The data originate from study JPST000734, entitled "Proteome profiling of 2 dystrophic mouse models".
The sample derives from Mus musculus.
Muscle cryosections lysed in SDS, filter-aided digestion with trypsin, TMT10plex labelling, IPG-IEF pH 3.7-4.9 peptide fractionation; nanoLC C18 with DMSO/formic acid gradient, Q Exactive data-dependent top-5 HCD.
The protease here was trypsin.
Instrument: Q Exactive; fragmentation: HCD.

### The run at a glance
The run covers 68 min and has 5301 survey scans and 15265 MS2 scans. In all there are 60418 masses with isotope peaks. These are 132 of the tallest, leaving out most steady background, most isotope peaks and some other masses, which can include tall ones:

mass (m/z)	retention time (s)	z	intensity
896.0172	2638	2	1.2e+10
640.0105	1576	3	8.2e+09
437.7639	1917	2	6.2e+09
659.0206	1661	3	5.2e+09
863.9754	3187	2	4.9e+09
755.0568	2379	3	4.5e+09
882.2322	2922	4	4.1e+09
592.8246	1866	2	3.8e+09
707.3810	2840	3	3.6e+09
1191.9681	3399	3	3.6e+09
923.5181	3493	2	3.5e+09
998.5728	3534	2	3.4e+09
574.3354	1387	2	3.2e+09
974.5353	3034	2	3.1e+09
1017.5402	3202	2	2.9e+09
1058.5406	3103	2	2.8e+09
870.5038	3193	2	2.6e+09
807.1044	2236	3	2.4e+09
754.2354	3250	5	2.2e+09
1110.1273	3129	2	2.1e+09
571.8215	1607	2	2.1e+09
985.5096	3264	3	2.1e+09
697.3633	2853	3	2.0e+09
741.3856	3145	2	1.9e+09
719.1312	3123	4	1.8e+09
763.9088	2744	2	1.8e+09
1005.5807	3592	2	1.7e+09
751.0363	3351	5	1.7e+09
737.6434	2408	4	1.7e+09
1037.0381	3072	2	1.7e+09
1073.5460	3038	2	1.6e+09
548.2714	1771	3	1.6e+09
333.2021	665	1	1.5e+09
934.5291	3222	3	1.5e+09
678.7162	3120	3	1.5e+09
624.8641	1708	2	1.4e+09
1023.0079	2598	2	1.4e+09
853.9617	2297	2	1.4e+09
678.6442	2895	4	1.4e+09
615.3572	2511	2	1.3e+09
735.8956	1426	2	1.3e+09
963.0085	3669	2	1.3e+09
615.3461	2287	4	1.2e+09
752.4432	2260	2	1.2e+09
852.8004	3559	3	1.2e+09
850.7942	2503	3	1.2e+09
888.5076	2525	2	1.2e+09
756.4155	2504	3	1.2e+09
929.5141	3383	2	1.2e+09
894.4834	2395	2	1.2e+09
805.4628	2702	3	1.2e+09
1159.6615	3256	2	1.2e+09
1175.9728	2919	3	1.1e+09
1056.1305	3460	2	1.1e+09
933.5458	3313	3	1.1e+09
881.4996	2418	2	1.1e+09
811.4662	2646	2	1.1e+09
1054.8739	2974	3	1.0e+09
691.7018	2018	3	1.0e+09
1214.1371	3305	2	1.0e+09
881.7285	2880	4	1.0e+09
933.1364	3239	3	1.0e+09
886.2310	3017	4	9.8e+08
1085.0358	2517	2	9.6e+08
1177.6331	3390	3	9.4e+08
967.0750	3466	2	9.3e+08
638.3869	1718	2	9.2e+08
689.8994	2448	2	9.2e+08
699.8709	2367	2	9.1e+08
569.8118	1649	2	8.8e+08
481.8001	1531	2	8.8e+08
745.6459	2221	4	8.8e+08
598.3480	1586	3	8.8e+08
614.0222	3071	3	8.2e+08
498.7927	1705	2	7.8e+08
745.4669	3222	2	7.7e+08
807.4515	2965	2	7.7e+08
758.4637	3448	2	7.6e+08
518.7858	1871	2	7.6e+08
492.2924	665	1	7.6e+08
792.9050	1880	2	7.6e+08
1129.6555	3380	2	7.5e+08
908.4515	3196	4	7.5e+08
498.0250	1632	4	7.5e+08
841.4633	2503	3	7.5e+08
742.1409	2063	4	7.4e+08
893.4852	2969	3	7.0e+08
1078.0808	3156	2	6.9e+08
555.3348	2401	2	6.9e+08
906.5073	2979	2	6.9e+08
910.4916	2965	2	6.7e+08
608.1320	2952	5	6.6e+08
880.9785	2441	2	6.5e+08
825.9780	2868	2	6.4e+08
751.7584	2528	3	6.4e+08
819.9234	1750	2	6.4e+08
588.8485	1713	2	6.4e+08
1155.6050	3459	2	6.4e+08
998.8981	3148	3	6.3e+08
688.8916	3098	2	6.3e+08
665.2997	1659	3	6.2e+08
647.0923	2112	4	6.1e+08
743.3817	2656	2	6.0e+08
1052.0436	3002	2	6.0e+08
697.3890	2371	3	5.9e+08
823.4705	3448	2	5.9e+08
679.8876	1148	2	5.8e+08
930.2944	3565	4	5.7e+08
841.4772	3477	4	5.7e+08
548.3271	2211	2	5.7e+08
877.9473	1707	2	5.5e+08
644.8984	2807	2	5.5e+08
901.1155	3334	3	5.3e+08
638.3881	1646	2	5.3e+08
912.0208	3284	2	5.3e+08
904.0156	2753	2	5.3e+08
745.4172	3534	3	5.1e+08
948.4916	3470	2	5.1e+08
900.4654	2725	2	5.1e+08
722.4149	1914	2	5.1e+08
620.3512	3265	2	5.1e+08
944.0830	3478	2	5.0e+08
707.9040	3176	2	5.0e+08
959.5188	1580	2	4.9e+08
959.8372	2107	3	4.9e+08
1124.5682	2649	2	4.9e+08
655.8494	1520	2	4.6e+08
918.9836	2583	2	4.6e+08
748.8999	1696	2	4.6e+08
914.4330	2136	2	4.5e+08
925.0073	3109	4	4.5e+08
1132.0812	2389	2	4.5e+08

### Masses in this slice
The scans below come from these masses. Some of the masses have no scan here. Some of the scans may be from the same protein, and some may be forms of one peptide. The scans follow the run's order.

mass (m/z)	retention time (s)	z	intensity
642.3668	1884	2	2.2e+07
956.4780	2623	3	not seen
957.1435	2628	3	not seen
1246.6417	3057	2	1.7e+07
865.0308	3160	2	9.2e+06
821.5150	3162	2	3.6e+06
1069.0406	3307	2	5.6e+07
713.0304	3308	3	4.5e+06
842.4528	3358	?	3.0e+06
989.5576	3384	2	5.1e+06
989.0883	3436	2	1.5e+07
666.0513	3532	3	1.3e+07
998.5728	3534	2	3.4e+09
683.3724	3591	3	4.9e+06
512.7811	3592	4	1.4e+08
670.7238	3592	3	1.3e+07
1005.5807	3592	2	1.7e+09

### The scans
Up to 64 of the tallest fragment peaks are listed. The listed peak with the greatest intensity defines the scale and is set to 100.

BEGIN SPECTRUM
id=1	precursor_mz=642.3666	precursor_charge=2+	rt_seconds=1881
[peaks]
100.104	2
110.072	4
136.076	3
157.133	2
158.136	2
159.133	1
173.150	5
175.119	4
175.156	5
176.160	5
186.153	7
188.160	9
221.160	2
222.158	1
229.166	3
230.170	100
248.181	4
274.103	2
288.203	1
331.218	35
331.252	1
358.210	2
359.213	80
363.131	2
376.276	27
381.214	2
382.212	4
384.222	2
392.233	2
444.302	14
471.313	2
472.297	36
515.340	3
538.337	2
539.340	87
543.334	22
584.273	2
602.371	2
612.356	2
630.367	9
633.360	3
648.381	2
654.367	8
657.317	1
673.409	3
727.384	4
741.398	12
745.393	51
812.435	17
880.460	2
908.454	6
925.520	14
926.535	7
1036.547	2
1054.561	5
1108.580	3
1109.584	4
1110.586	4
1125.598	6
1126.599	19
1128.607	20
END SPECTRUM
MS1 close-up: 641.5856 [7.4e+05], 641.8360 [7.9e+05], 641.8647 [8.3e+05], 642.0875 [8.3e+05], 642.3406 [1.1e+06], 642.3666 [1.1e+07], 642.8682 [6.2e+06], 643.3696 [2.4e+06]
Suggested sequence: [+229.1629]-EIASDYK[+229.1629] 99%
From: Nebulin (Neb, A0A571BF58)
Assigned peaks: Y immonium = 136.076; intact tag = 230.170; int(ASD) = 274.103; a1 = 331.218; b1 = 359.213; y1 = 376.276; a2 = 444.302; b2 = 472.297; a3 = 515.340; y2 = 539.340; b3 = 543.334; a4 = 602.371; b4-H2O = 612.356; b4 = 630.367; precursor-H2O²⁺ = 633.360; y3 = 654.367; b5-H2O = 727.384; y4 = 741.398; b5 = 745.393; y5 = 812.435; a6 = 880.460; b6 = 908.454; y6 = 925.520

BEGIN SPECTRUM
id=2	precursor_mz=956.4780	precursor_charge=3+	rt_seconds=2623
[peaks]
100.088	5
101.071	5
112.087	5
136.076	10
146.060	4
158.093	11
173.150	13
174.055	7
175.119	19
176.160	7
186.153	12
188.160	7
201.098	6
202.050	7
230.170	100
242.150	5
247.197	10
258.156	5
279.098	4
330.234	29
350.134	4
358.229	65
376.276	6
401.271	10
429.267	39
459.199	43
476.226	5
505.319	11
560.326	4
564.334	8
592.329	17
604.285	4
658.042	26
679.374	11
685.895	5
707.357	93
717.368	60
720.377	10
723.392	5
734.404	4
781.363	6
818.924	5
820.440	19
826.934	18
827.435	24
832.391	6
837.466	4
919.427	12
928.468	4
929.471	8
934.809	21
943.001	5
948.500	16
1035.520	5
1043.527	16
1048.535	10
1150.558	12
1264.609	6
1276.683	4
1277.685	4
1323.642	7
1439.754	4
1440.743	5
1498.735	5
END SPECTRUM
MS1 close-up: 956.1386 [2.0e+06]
Suggested sequence: [+229.1629]-QAYDLQSDNM[+15.9949]YK[+229.1629]SDLQWMR with an M+1 precursor 45% or [+229.1629]-QAYDLQSDNMYK[+229.1629]SDLQWM[+15.9949]R with an M+1 precursor 30% or [+229.1629]-QAYDLQSDNMYK[+229.1629]SDLQW[+15.9949]MR with an M+1 precursor 15%
From: Nebulin (Neb, A0A571BF58)
Assigned peaks for the first candidate: Q immonium = 101.071; R-NH3 immonium = 112.087; Y immonium = 136.076; y1-NH3 = 158.093; y1 = 175.119; intact tag = 230.170; a1 = 330.234; int(AYD) = 350.134; b1 = 358.229; a2 = 401.271; b2 = 429.267; int(K[+229.1629]SD) = 560.326; a3 = 564.334; b3 = 592.329; b4 = 707.357; int(YK[+229.1629]SD) = 723.392; b5 = 820.440; precursor-CH4SO³⁺ = 934.809; b6 = 948.500; b8 = 1150.558; b9 = 1264.609

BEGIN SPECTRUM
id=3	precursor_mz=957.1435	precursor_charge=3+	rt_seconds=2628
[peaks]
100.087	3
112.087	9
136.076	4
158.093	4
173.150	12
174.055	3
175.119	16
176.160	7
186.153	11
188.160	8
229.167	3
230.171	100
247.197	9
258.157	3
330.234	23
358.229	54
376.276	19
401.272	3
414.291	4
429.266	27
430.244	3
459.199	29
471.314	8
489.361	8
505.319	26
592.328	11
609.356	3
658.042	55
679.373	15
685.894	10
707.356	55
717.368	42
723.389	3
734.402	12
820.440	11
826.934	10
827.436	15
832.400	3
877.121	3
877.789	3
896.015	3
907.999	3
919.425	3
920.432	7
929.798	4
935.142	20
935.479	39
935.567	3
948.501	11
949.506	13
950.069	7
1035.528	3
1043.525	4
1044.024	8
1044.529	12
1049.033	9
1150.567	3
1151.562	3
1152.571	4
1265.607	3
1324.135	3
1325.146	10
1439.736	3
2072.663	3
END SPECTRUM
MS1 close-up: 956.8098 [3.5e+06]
Suggested sequence: [+229.1629]-QAYDLQSDNM[+15.9949]YK[+229.1629]SDLQWMR with an M+3 precursor 55% or [+229.1629]-QAYDLQSDNMYK[+229.1629]SDLQWM[+15.9949]R with an M+3 precursor 25% or [+229.1629]-QAYDLQSDNMYK[+229.1629]SDLQW[+15.9949]MR with an M+3 precursor 10%
From: Nebulin (Neb, A0A571BF58)
Assigned peaks for the first candidate: R-NH3 immonium = 112.087; Y immonium = 136.076; y1-NH3 = 158.093; y1 = 175.119; intact tag = 230.171; a1 = 330.234; b1 = 358.229; a2 = 401.272; b2 = 429.266; b3 = 592.328; b4 = 707.356; int(YK[+229.1629]SD) = 723.389; b5 = 820.440; b6 = 948.501; b6 M+1 = 949.506; b7 = 1035.528; b8 = 1150.567; b8 M+1 = 1151.562; b8 M+2 = 1152.571

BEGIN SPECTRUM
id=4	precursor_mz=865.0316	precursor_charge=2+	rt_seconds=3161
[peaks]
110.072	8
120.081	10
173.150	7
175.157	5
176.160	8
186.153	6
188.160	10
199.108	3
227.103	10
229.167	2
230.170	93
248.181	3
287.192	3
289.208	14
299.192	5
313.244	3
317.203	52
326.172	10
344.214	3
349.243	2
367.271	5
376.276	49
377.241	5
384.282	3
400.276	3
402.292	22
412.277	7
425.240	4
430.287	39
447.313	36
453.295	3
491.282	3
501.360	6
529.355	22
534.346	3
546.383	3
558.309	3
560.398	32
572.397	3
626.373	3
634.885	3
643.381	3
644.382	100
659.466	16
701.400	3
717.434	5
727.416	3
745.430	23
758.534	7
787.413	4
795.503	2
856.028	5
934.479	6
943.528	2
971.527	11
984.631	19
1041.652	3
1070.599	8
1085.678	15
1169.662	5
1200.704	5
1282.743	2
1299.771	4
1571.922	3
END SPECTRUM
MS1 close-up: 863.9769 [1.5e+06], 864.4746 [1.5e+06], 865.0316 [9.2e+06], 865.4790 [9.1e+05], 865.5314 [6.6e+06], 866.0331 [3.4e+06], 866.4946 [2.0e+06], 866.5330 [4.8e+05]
Suggested sequence: [+229.1629]-SIVDTPEVVLAK[+229.1629] 99%
From: Nebulin (Neb, A0A571BF58)
Assigned peaks: int(TP) = 199.108; int(PE) = 227.103; intact tag = 230.170; a1 = 289.208; b1 = 317.203; int(PEV) = 326.172; y1 = 376.276; a2 = 402.292; b2-H2O = 412.277; int(PEVV) = 425.240; b2 = 430.287; y2 = 447.313; a3 = 501.360; b3 = 529.355; y3 = 560.398; b4-H2O = 626.373; b4 = 644.382; y4 = 659.466; a5 = 717.434; b5-H2O = 727.416; b5 = 745.430; y5 = 758.534; precursor-H2O²⁺ = 856.028; a7 = 943.528; b7 = 971.527; y7 = 984.631; b8 = 1070.599; y8 = 1085.678; b9 = 1169.662; y9 = 1200.704; b10 = 1282.743; y10 = 1299.771

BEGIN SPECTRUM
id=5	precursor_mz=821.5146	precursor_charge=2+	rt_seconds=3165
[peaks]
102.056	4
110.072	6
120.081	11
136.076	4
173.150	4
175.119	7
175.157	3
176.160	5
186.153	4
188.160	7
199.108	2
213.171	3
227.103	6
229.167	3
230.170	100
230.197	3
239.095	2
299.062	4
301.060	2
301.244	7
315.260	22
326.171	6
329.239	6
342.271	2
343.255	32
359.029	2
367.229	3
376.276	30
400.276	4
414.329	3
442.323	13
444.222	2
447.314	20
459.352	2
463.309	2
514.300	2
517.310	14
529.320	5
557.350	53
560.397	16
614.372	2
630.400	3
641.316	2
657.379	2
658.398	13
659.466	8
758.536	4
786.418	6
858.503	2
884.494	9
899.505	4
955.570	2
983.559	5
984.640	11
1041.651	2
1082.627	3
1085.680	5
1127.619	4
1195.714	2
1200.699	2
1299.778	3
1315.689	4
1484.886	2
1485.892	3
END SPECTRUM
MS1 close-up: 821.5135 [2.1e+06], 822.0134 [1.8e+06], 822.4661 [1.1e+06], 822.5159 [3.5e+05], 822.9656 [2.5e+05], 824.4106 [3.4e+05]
Compared with scan 4, the neutral mass is about 87.03 Da lighter. Shared peaks include that scan's y2, y3, y4, y5, y7, y8, y9 and y10. Moved by the same mass: that scan's b2 to 343.255 (b1 here), b3 to 442.323 (b2 here), b4 to 557.350 (b3 here), b5 to 658.398 (b4 here), b7 to 884.494 (b6 here).
Suggested sequence: [+229.1629]-IVDTPEVVLAK[+229.1629] 99%
From: Nebulin (Neb, A0A571BF58)
Assigned peaks: E immonium = 102.056; int(TP) = 199.108; int(PE) = 227.103; intact tag = 230.170; a1 = 315.260; int(PEV) = 326.171; b1 = 343.255; y1 = 376.276; a2 = 414.329; b2 = 442.323; y2 = 447.314; b3 = 557.350; y3 = 560.397; a4 = 630.400; b4 = 658.398; y4 = 659.466; y5 = 758.536; b6 = 884.494; a7 = 955.570; b7 = 983.559; y7 = 984.640; b8 = 1082.627; y8 = 1085.680; b9 = 1195.714; y9 = 1200.699; y10 = 1299.778

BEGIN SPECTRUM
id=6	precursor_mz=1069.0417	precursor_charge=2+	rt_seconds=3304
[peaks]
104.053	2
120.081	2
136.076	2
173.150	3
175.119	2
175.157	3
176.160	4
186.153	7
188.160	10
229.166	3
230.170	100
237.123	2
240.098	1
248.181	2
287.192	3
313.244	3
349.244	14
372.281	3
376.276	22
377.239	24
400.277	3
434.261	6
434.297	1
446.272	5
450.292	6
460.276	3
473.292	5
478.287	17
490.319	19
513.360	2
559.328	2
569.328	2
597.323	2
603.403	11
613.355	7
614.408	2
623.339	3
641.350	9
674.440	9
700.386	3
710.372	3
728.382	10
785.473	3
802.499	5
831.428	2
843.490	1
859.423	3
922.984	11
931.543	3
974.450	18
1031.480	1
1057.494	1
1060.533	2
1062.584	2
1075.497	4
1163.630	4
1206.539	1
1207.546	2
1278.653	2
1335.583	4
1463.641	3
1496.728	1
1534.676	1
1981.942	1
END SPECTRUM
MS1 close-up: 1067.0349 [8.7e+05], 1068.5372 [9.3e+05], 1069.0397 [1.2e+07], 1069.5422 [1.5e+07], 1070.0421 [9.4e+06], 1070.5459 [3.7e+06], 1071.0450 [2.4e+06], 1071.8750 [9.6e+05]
Suggested sequence: [+229.1629]-FTYSMDTMEQALNK[+229.1629] 99%
From: Nebulin (Neb, A0A571BF58)
Assigned peaks: M immonium = 104.053; F immonium = 120.081; Y immonium = 136.076; intact tag = 230.170; a1 = 349.244; y1 = 376.276; b1 = 377.239; a2 = 450.292; b2-H2O = 460.276; y2-NH3 = 473.292; b2 = 478.287; y2 = 490.319; y3 = 603.403; a3 = 613.355; b3-H2O = 623.339; b3 = 641.350; y4 = 674.440; a4 = 700.386; b4-H2O = 710.372; b4 = 728.382; y5-NH3 = 785.473; y5 = 802.499; a5 = 831.428; b5 = 859.423; y6 = 931.543; b6 = 974.450; b7-H2O = 1057.494; precursor-NH3²⁺ = 1060.533; y7 = 1062.584; b7 = 1075.497; y8 = 1163.630; b8 = 1206.539; b8 M+1 = 1207.546; y9 = 1278.653; b9 = 1335.583; b10 = 1463.641; y11 = 1496.728; b11 = 1534.676

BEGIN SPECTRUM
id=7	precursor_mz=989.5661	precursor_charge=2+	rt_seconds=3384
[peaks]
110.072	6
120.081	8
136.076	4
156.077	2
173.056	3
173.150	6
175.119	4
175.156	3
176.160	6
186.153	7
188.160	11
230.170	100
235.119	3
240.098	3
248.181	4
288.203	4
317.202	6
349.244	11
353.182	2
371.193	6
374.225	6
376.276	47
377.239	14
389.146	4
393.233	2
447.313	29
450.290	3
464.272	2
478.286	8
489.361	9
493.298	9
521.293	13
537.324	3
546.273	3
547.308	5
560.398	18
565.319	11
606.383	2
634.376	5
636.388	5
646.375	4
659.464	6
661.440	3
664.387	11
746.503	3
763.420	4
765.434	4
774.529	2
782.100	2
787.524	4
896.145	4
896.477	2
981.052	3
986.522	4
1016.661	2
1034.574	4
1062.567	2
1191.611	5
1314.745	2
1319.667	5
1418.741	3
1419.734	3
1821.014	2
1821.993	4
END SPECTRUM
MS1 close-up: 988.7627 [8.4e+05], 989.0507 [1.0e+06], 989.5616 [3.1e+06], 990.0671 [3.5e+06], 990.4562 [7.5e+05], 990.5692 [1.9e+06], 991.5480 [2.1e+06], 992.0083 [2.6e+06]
Suggested sequence: [+229.1629]-FTSVTD[-18.0106]SLEQVLAK[+229.1629] 60% or [+229.1629]-FTSVTDS[-18.0106]LEQVLAK[+229.1629] 20% or [+229.1629]-FTSVTDSLE[-18.0106]QVLAK[+229.1629] 5%
From: Nebulin (Neb, A0A571BF58)
Assigned peaks for the first candidate: F immonium = 120.081; intact tag = 230.170; a1 = 349.244; int(LEQ-H2O) = 353.182; int(LEQ) = 371.193; y1 = 376.276; b1 = 377.239; y2 = 447.313; a2 = 450.290; b2 = 478.286; a3 = 537.324; b3-H2O = 547.308; y3 = 560.398; b3 = 565.319; a4 = 636.388; b4-H2O = 646.375; y4 = 659.464; b4 = 664.387; b5 = 765.434; y5 = 787.524; precursor-NH3²⁺ = 981.052; a8 = 1034.574; b8 = 1062.567; b9 = 1191.611; y10 = 1314.745; b10 = 1319.667; b11 = 1418.741; b11 M+1 = 1419.734

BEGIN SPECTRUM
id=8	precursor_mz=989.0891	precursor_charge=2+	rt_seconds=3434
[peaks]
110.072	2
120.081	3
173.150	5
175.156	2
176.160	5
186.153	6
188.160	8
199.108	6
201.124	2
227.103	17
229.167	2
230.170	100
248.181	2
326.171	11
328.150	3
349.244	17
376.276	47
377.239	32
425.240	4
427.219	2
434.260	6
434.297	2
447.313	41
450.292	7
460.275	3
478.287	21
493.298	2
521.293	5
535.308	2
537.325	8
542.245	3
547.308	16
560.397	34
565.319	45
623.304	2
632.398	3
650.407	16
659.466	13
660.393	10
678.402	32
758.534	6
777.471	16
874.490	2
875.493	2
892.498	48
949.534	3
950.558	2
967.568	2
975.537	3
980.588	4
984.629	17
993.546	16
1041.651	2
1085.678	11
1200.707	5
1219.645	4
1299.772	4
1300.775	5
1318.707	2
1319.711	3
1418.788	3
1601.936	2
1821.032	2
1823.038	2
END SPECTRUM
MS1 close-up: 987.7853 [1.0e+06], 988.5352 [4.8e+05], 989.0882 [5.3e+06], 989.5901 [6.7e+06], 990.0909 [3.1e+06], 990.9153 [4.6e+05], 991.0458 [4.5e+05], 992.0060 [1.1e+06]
Relative to scan 4, the neutral mass is about 248.12 Da heavier. The peaks in common include scan 4's y2, y3, y4, y5, y7, y8, y9 and y10. Shifted by that mass: scan 4's b1 to 565.319 (b3 here), b2 to 678.402 (b4 here), b3 to 777.471 (b5 here), b4 to 892.498 (b6 here), b5 to 993.546 (b7 here).
Suggested sequence: [+229.1629]-FTSIVDTPEVVLAK[+229.1629] 99%
From: Nebulin (Neb, A0A571BF58)
Assigned peaks: F immonium = 120.081; int(TP) = 199.108; int(SI) = 201.124; int(PE) = 227.103; intact tag = 230.170; int(PEV) = 326.171; int(TPE) = 328.150; a1 = 349.244; y1 = 376.276; b1 = 377.239; int(PEVV) = 425.240; int(TPEV) = 427.219; y2 = 447.313; a2 = 450.292; b2-H2O = 460.275; b2 = 478.287; a3 = 537.325; b3-H2O = 547.308; y3 = 560.397; b3 = 565.319; a4 = 650.407; y4 = 659.466; b4-H2O = 660.393; b4 = 678.402; y5 = 758.534; b5 = 777.471; b6-H2O = 874.490; b6-H2O M+1 = 875.493; b6 = 892.498; b7-H2O = 975.537; y7 = 984.629; b7 = 993.546; y8 = 1085.678; y9 = 1200.707; b9 = 1219.645; y10 = 1299.772; y10 M+1 = 1300.775; b10 = 1318.707; b10 M+1 = 1319.711

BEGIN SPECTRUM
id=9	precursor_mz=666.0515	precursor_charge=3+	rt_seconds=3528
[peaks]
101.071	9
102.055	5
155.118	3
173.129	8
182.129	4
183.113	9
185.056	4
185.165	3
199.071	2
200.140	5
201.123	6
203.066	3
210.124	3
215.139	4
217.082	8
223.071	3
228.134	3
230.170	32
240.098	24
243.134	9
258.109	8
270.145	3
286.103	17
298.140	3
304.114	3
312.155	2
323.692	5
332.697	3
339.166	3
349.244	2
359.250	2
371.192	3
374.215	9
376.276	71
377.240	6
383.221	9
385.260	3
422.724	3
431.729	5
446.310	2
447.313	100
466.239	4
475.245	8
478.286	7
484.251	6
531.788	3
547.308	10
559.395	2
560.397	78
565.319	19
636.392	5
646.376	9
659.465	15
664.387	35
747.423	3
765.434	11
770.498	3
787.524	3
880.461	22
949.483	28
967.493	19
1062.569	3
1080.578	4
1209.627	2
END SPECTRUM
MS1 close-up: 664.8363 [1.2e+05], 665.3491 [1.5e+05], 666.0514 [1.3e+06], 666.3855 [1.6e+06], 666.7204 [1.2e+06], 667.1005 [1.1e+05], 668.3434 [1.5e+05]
Suggested sequence: [+229.1629]-FTSVTDSLEQVLAK[+229.1629] 99%
From: Nebulin (Neb, A0A571BF58)
Assigned peaks: Q immonium = 101.071; E immonium = 102.055; int(VT-CO) = 173.129; int(VT-H2O) = 183.113; int(DS-H2O) = 185.056; int(TD-H2O) = 199.071; int(QV-CO) = 200.140; int(VT) = 201.123; int(DS) = 203.066; int(LE-CO) = 215.139; int(TD) = 217.082; int(QV) = 228.134; intact tag = 230.170; int(EQ-H2O) = 240.098; int(LE) = 243.134; int(EQ) = 258.109; int(TDS-H2O) = 286.103; int(TDS) = 304.114; a1 = 349.244; y1-NH3 = 359.250; int(LEQ) = 371.192; y1 = 376.276; b1 = 377.240; y2 = 447.313; b2 = 478.286; b3-H2O = 547.308; y3 = 560.397; b3 = 565.319; a4 = 636.392; b4-H2O = 646.376; y4 = 659.465; b4 = 664.387; b5-H2O = 747.423; b5 = 765.434; y5-NH3 = 770.498; y5 = 787.524; b6 = 880.461; b7-H2O = 949.483; b7 = 967.493; b8-H2O = 1062.569; b8 = 1080.578; b9 = 1209.627

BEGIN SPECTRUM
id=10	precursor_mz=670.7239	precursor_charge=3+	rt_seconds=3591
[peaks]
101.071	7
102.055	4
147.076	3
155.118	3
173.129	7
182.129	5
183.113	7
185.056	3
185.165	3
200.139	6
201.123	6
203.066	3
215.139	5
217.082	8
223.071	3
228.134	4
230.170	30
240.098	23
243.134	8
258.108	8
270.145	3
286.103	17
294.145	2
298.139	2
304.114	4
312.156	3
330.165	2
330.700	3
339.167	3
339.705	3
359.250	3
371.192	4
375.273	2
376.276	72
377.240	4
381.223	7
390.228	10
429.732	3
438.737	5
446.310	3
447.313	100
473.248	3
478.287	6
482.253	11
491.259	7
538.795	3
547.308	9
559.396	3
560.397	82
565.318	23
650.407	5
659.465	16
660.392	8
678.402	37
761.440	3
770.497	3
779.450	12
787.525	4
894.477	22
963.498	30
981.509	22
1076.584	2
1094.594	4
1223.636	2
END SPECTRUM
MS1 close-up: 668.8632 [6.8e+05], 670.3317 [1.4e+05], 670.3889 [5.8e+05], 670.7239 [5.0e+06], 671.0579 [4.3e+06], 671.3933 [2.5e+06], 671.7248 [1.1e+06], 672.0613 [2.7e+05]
Suggested sequence: [+229.1629]-FTSITDSLEQVLAK[+229.1629] 99%
From: Nebulin (Neb, A0A571BF58)
Assigned peaks: Q immonium = 101.071; E immonium = 102.055; int(SI-CO) = 173.129; int(SI-H2O) = 183.113; int(DS-H2O) = 185.056; int(QV-CO) = 200.139; int(SI) = 201.123; int(DS) = 203.066; int(IT) = 215.139; int(TD) = 217.082; int(QV) = 228.134; intact tag = 230.170; int(EQ-H2O) = 240.098; int(LE) = 243.134; int(EQ) = 258.108; int(TDS-H2O) = 286.103; int(TDS) = 304.114; int(ITD-H2O) = 312.156; int(ITD) = 330.165; y1-NH3 = 359.250; int(LEQ) = 371.192; y1 = 376.276; b1 = 377.240; y2 = 447.313; b2 = 478.287; b3-H2O = 547.308; y3 = 560.397; b3 = 565.318; a4 = 650.407; y4 = 659.465; b4-H2O = 660.392; b4 = 678.402; b5-H2O = 761.440; y5-NH3 = 770.497; b5 = 779.450; y5 = 787.525; b6 = 894.477; b7-H2O = 963.498; b7 = 981.509; b8-H2O = 1076.584; b8 = 1094.594; b9 = 1223.636

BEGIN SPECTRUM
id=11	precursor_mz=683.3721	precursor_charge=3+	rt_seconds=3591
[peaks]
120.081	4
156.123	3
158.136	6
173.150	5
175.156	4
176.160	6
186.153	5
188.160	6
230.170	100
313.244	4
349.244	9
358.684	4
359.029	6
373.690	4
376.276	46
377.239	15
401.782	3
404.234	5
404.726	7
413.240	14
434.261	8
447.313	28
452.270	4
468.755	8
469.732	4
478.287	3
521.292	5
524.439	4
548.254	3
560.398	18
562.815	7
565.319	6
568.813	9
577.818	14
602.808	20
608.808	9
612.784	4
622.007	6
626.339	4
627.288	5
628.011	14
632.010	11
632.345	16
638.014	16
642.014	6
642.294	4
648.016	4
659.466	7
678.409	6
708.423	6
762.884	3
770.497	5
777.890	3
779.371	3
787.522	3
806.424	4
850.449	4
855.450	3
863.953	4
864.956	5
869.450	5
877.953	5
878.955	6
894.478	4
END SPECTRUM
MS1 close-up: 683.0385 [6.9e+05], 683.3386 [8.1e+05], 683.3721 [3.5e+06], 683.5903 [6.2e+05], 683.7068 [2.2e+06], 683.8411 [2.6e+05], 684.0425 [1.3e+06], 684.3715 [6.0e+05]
Against scan 10, this peptide measures about 37.94 Da heavier. Recurring here: that scan's b3, b4, b6, y1, y2, y3, y4 and y5.
Suggested sequence: [+229.1629]-FTSITDSLEQVLAK[+229.1629] + a calcium ion in place of two protons (+37.947 Da) (site open) 90%
From: Nebulin (Neb, A0A571BF58)
Assigned peaks: F immonium = 120.081; intact tag = 230.170; a1 = 349.244; y1 = 376.276; b1 = 377.239; y2 = 447.313; y6-H2O²⁺ = 468.755; b2 = 478.287; y3 = 560.398; b3 = 565.319; y8-H2O²⁺ = 568.813; y8²⁺ = 577.818; y4 = 659.466; b4 = 678.409; y5-NH3 = 770.497; y5 = 787.522; b6 = 894.478

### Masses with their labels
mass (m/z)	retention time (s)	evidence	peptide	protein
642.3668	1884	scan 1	[+229.1629]-EIASDYK[+229.1629]	Neb
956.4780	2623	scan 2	[+229.1629]-QAYDLQSDNM[+15.9949]YK[+229.1629]SDLQWMR with an M+1 precursor (site uncertain)	Neb
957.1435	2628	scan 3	[+229.1629]-QAYDLQSDNM[+15.9949]YK[+229.1629]SDLQWMR with an M+3 precursor (site uncertain)	Neb
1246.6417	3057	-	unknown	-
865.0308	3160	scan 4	[+229.1629]-SIVDTPEVVLAK[+229.1629]	Neb
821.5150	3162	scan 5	[+229.1629]-IVDTPEVVLAK[+229.1629]	Neb
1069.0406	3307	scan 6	[+229.1629]-FTYSMDTMEQALNK[+229.1629]	Neb
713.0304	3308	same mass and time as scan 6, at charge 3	[+229.1629]-FTYSMDTMEQALNK[+229.1629]	Neb
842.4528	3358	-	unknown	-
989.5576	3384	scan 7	[+229.1629]-FTSVTD[-18.0106]SLEQVLAK[+229.1629] (site uncertain)	Neb
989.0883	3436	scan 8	[+229.1629]-FTSIVDTPEVVLAK[+229.1629]	Neb
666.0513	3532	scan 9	[+229.1629]-FTSVTDSLEQVLAK[+229.1629]	Neb
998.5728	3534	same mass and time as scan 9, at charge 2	[+229.1629]-FTSVTDSLEQVLAK[+229.1629]	Neb
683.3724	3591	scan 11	[+229.1629]-FTSITDSLEQVLAK[+229.1629] with a calcium ion in place of two protons (+37.947 Da); the site is not settled	Neb
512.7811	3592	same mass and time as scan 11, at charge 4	[+229.1629]-FTSITDSLEQVLAK[+229.1629], carrying a calcium ion in place of two protons (+37.947 Da) at an undetermined site	Neb
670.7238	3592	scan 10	[+229.1629]-FTSITDSLEQVLAK[+229.1629]	Neb
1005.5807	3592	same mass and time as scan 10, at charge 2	[+229.1629]-FTSITDSLEQVLAK[+229.1629]	Neb

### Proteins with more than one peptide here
- Scans 1, 2, 3, 4, 5, 6, 7, 8, 9, 10 and 11: 8 peptides of Nebulin (Neb, A0A571BF58). These scans cover residues 1720-1733, 2883-2901, 2937-2950, 3666-3679, 3754-3760 and 4152-4165 of its 7523 residues.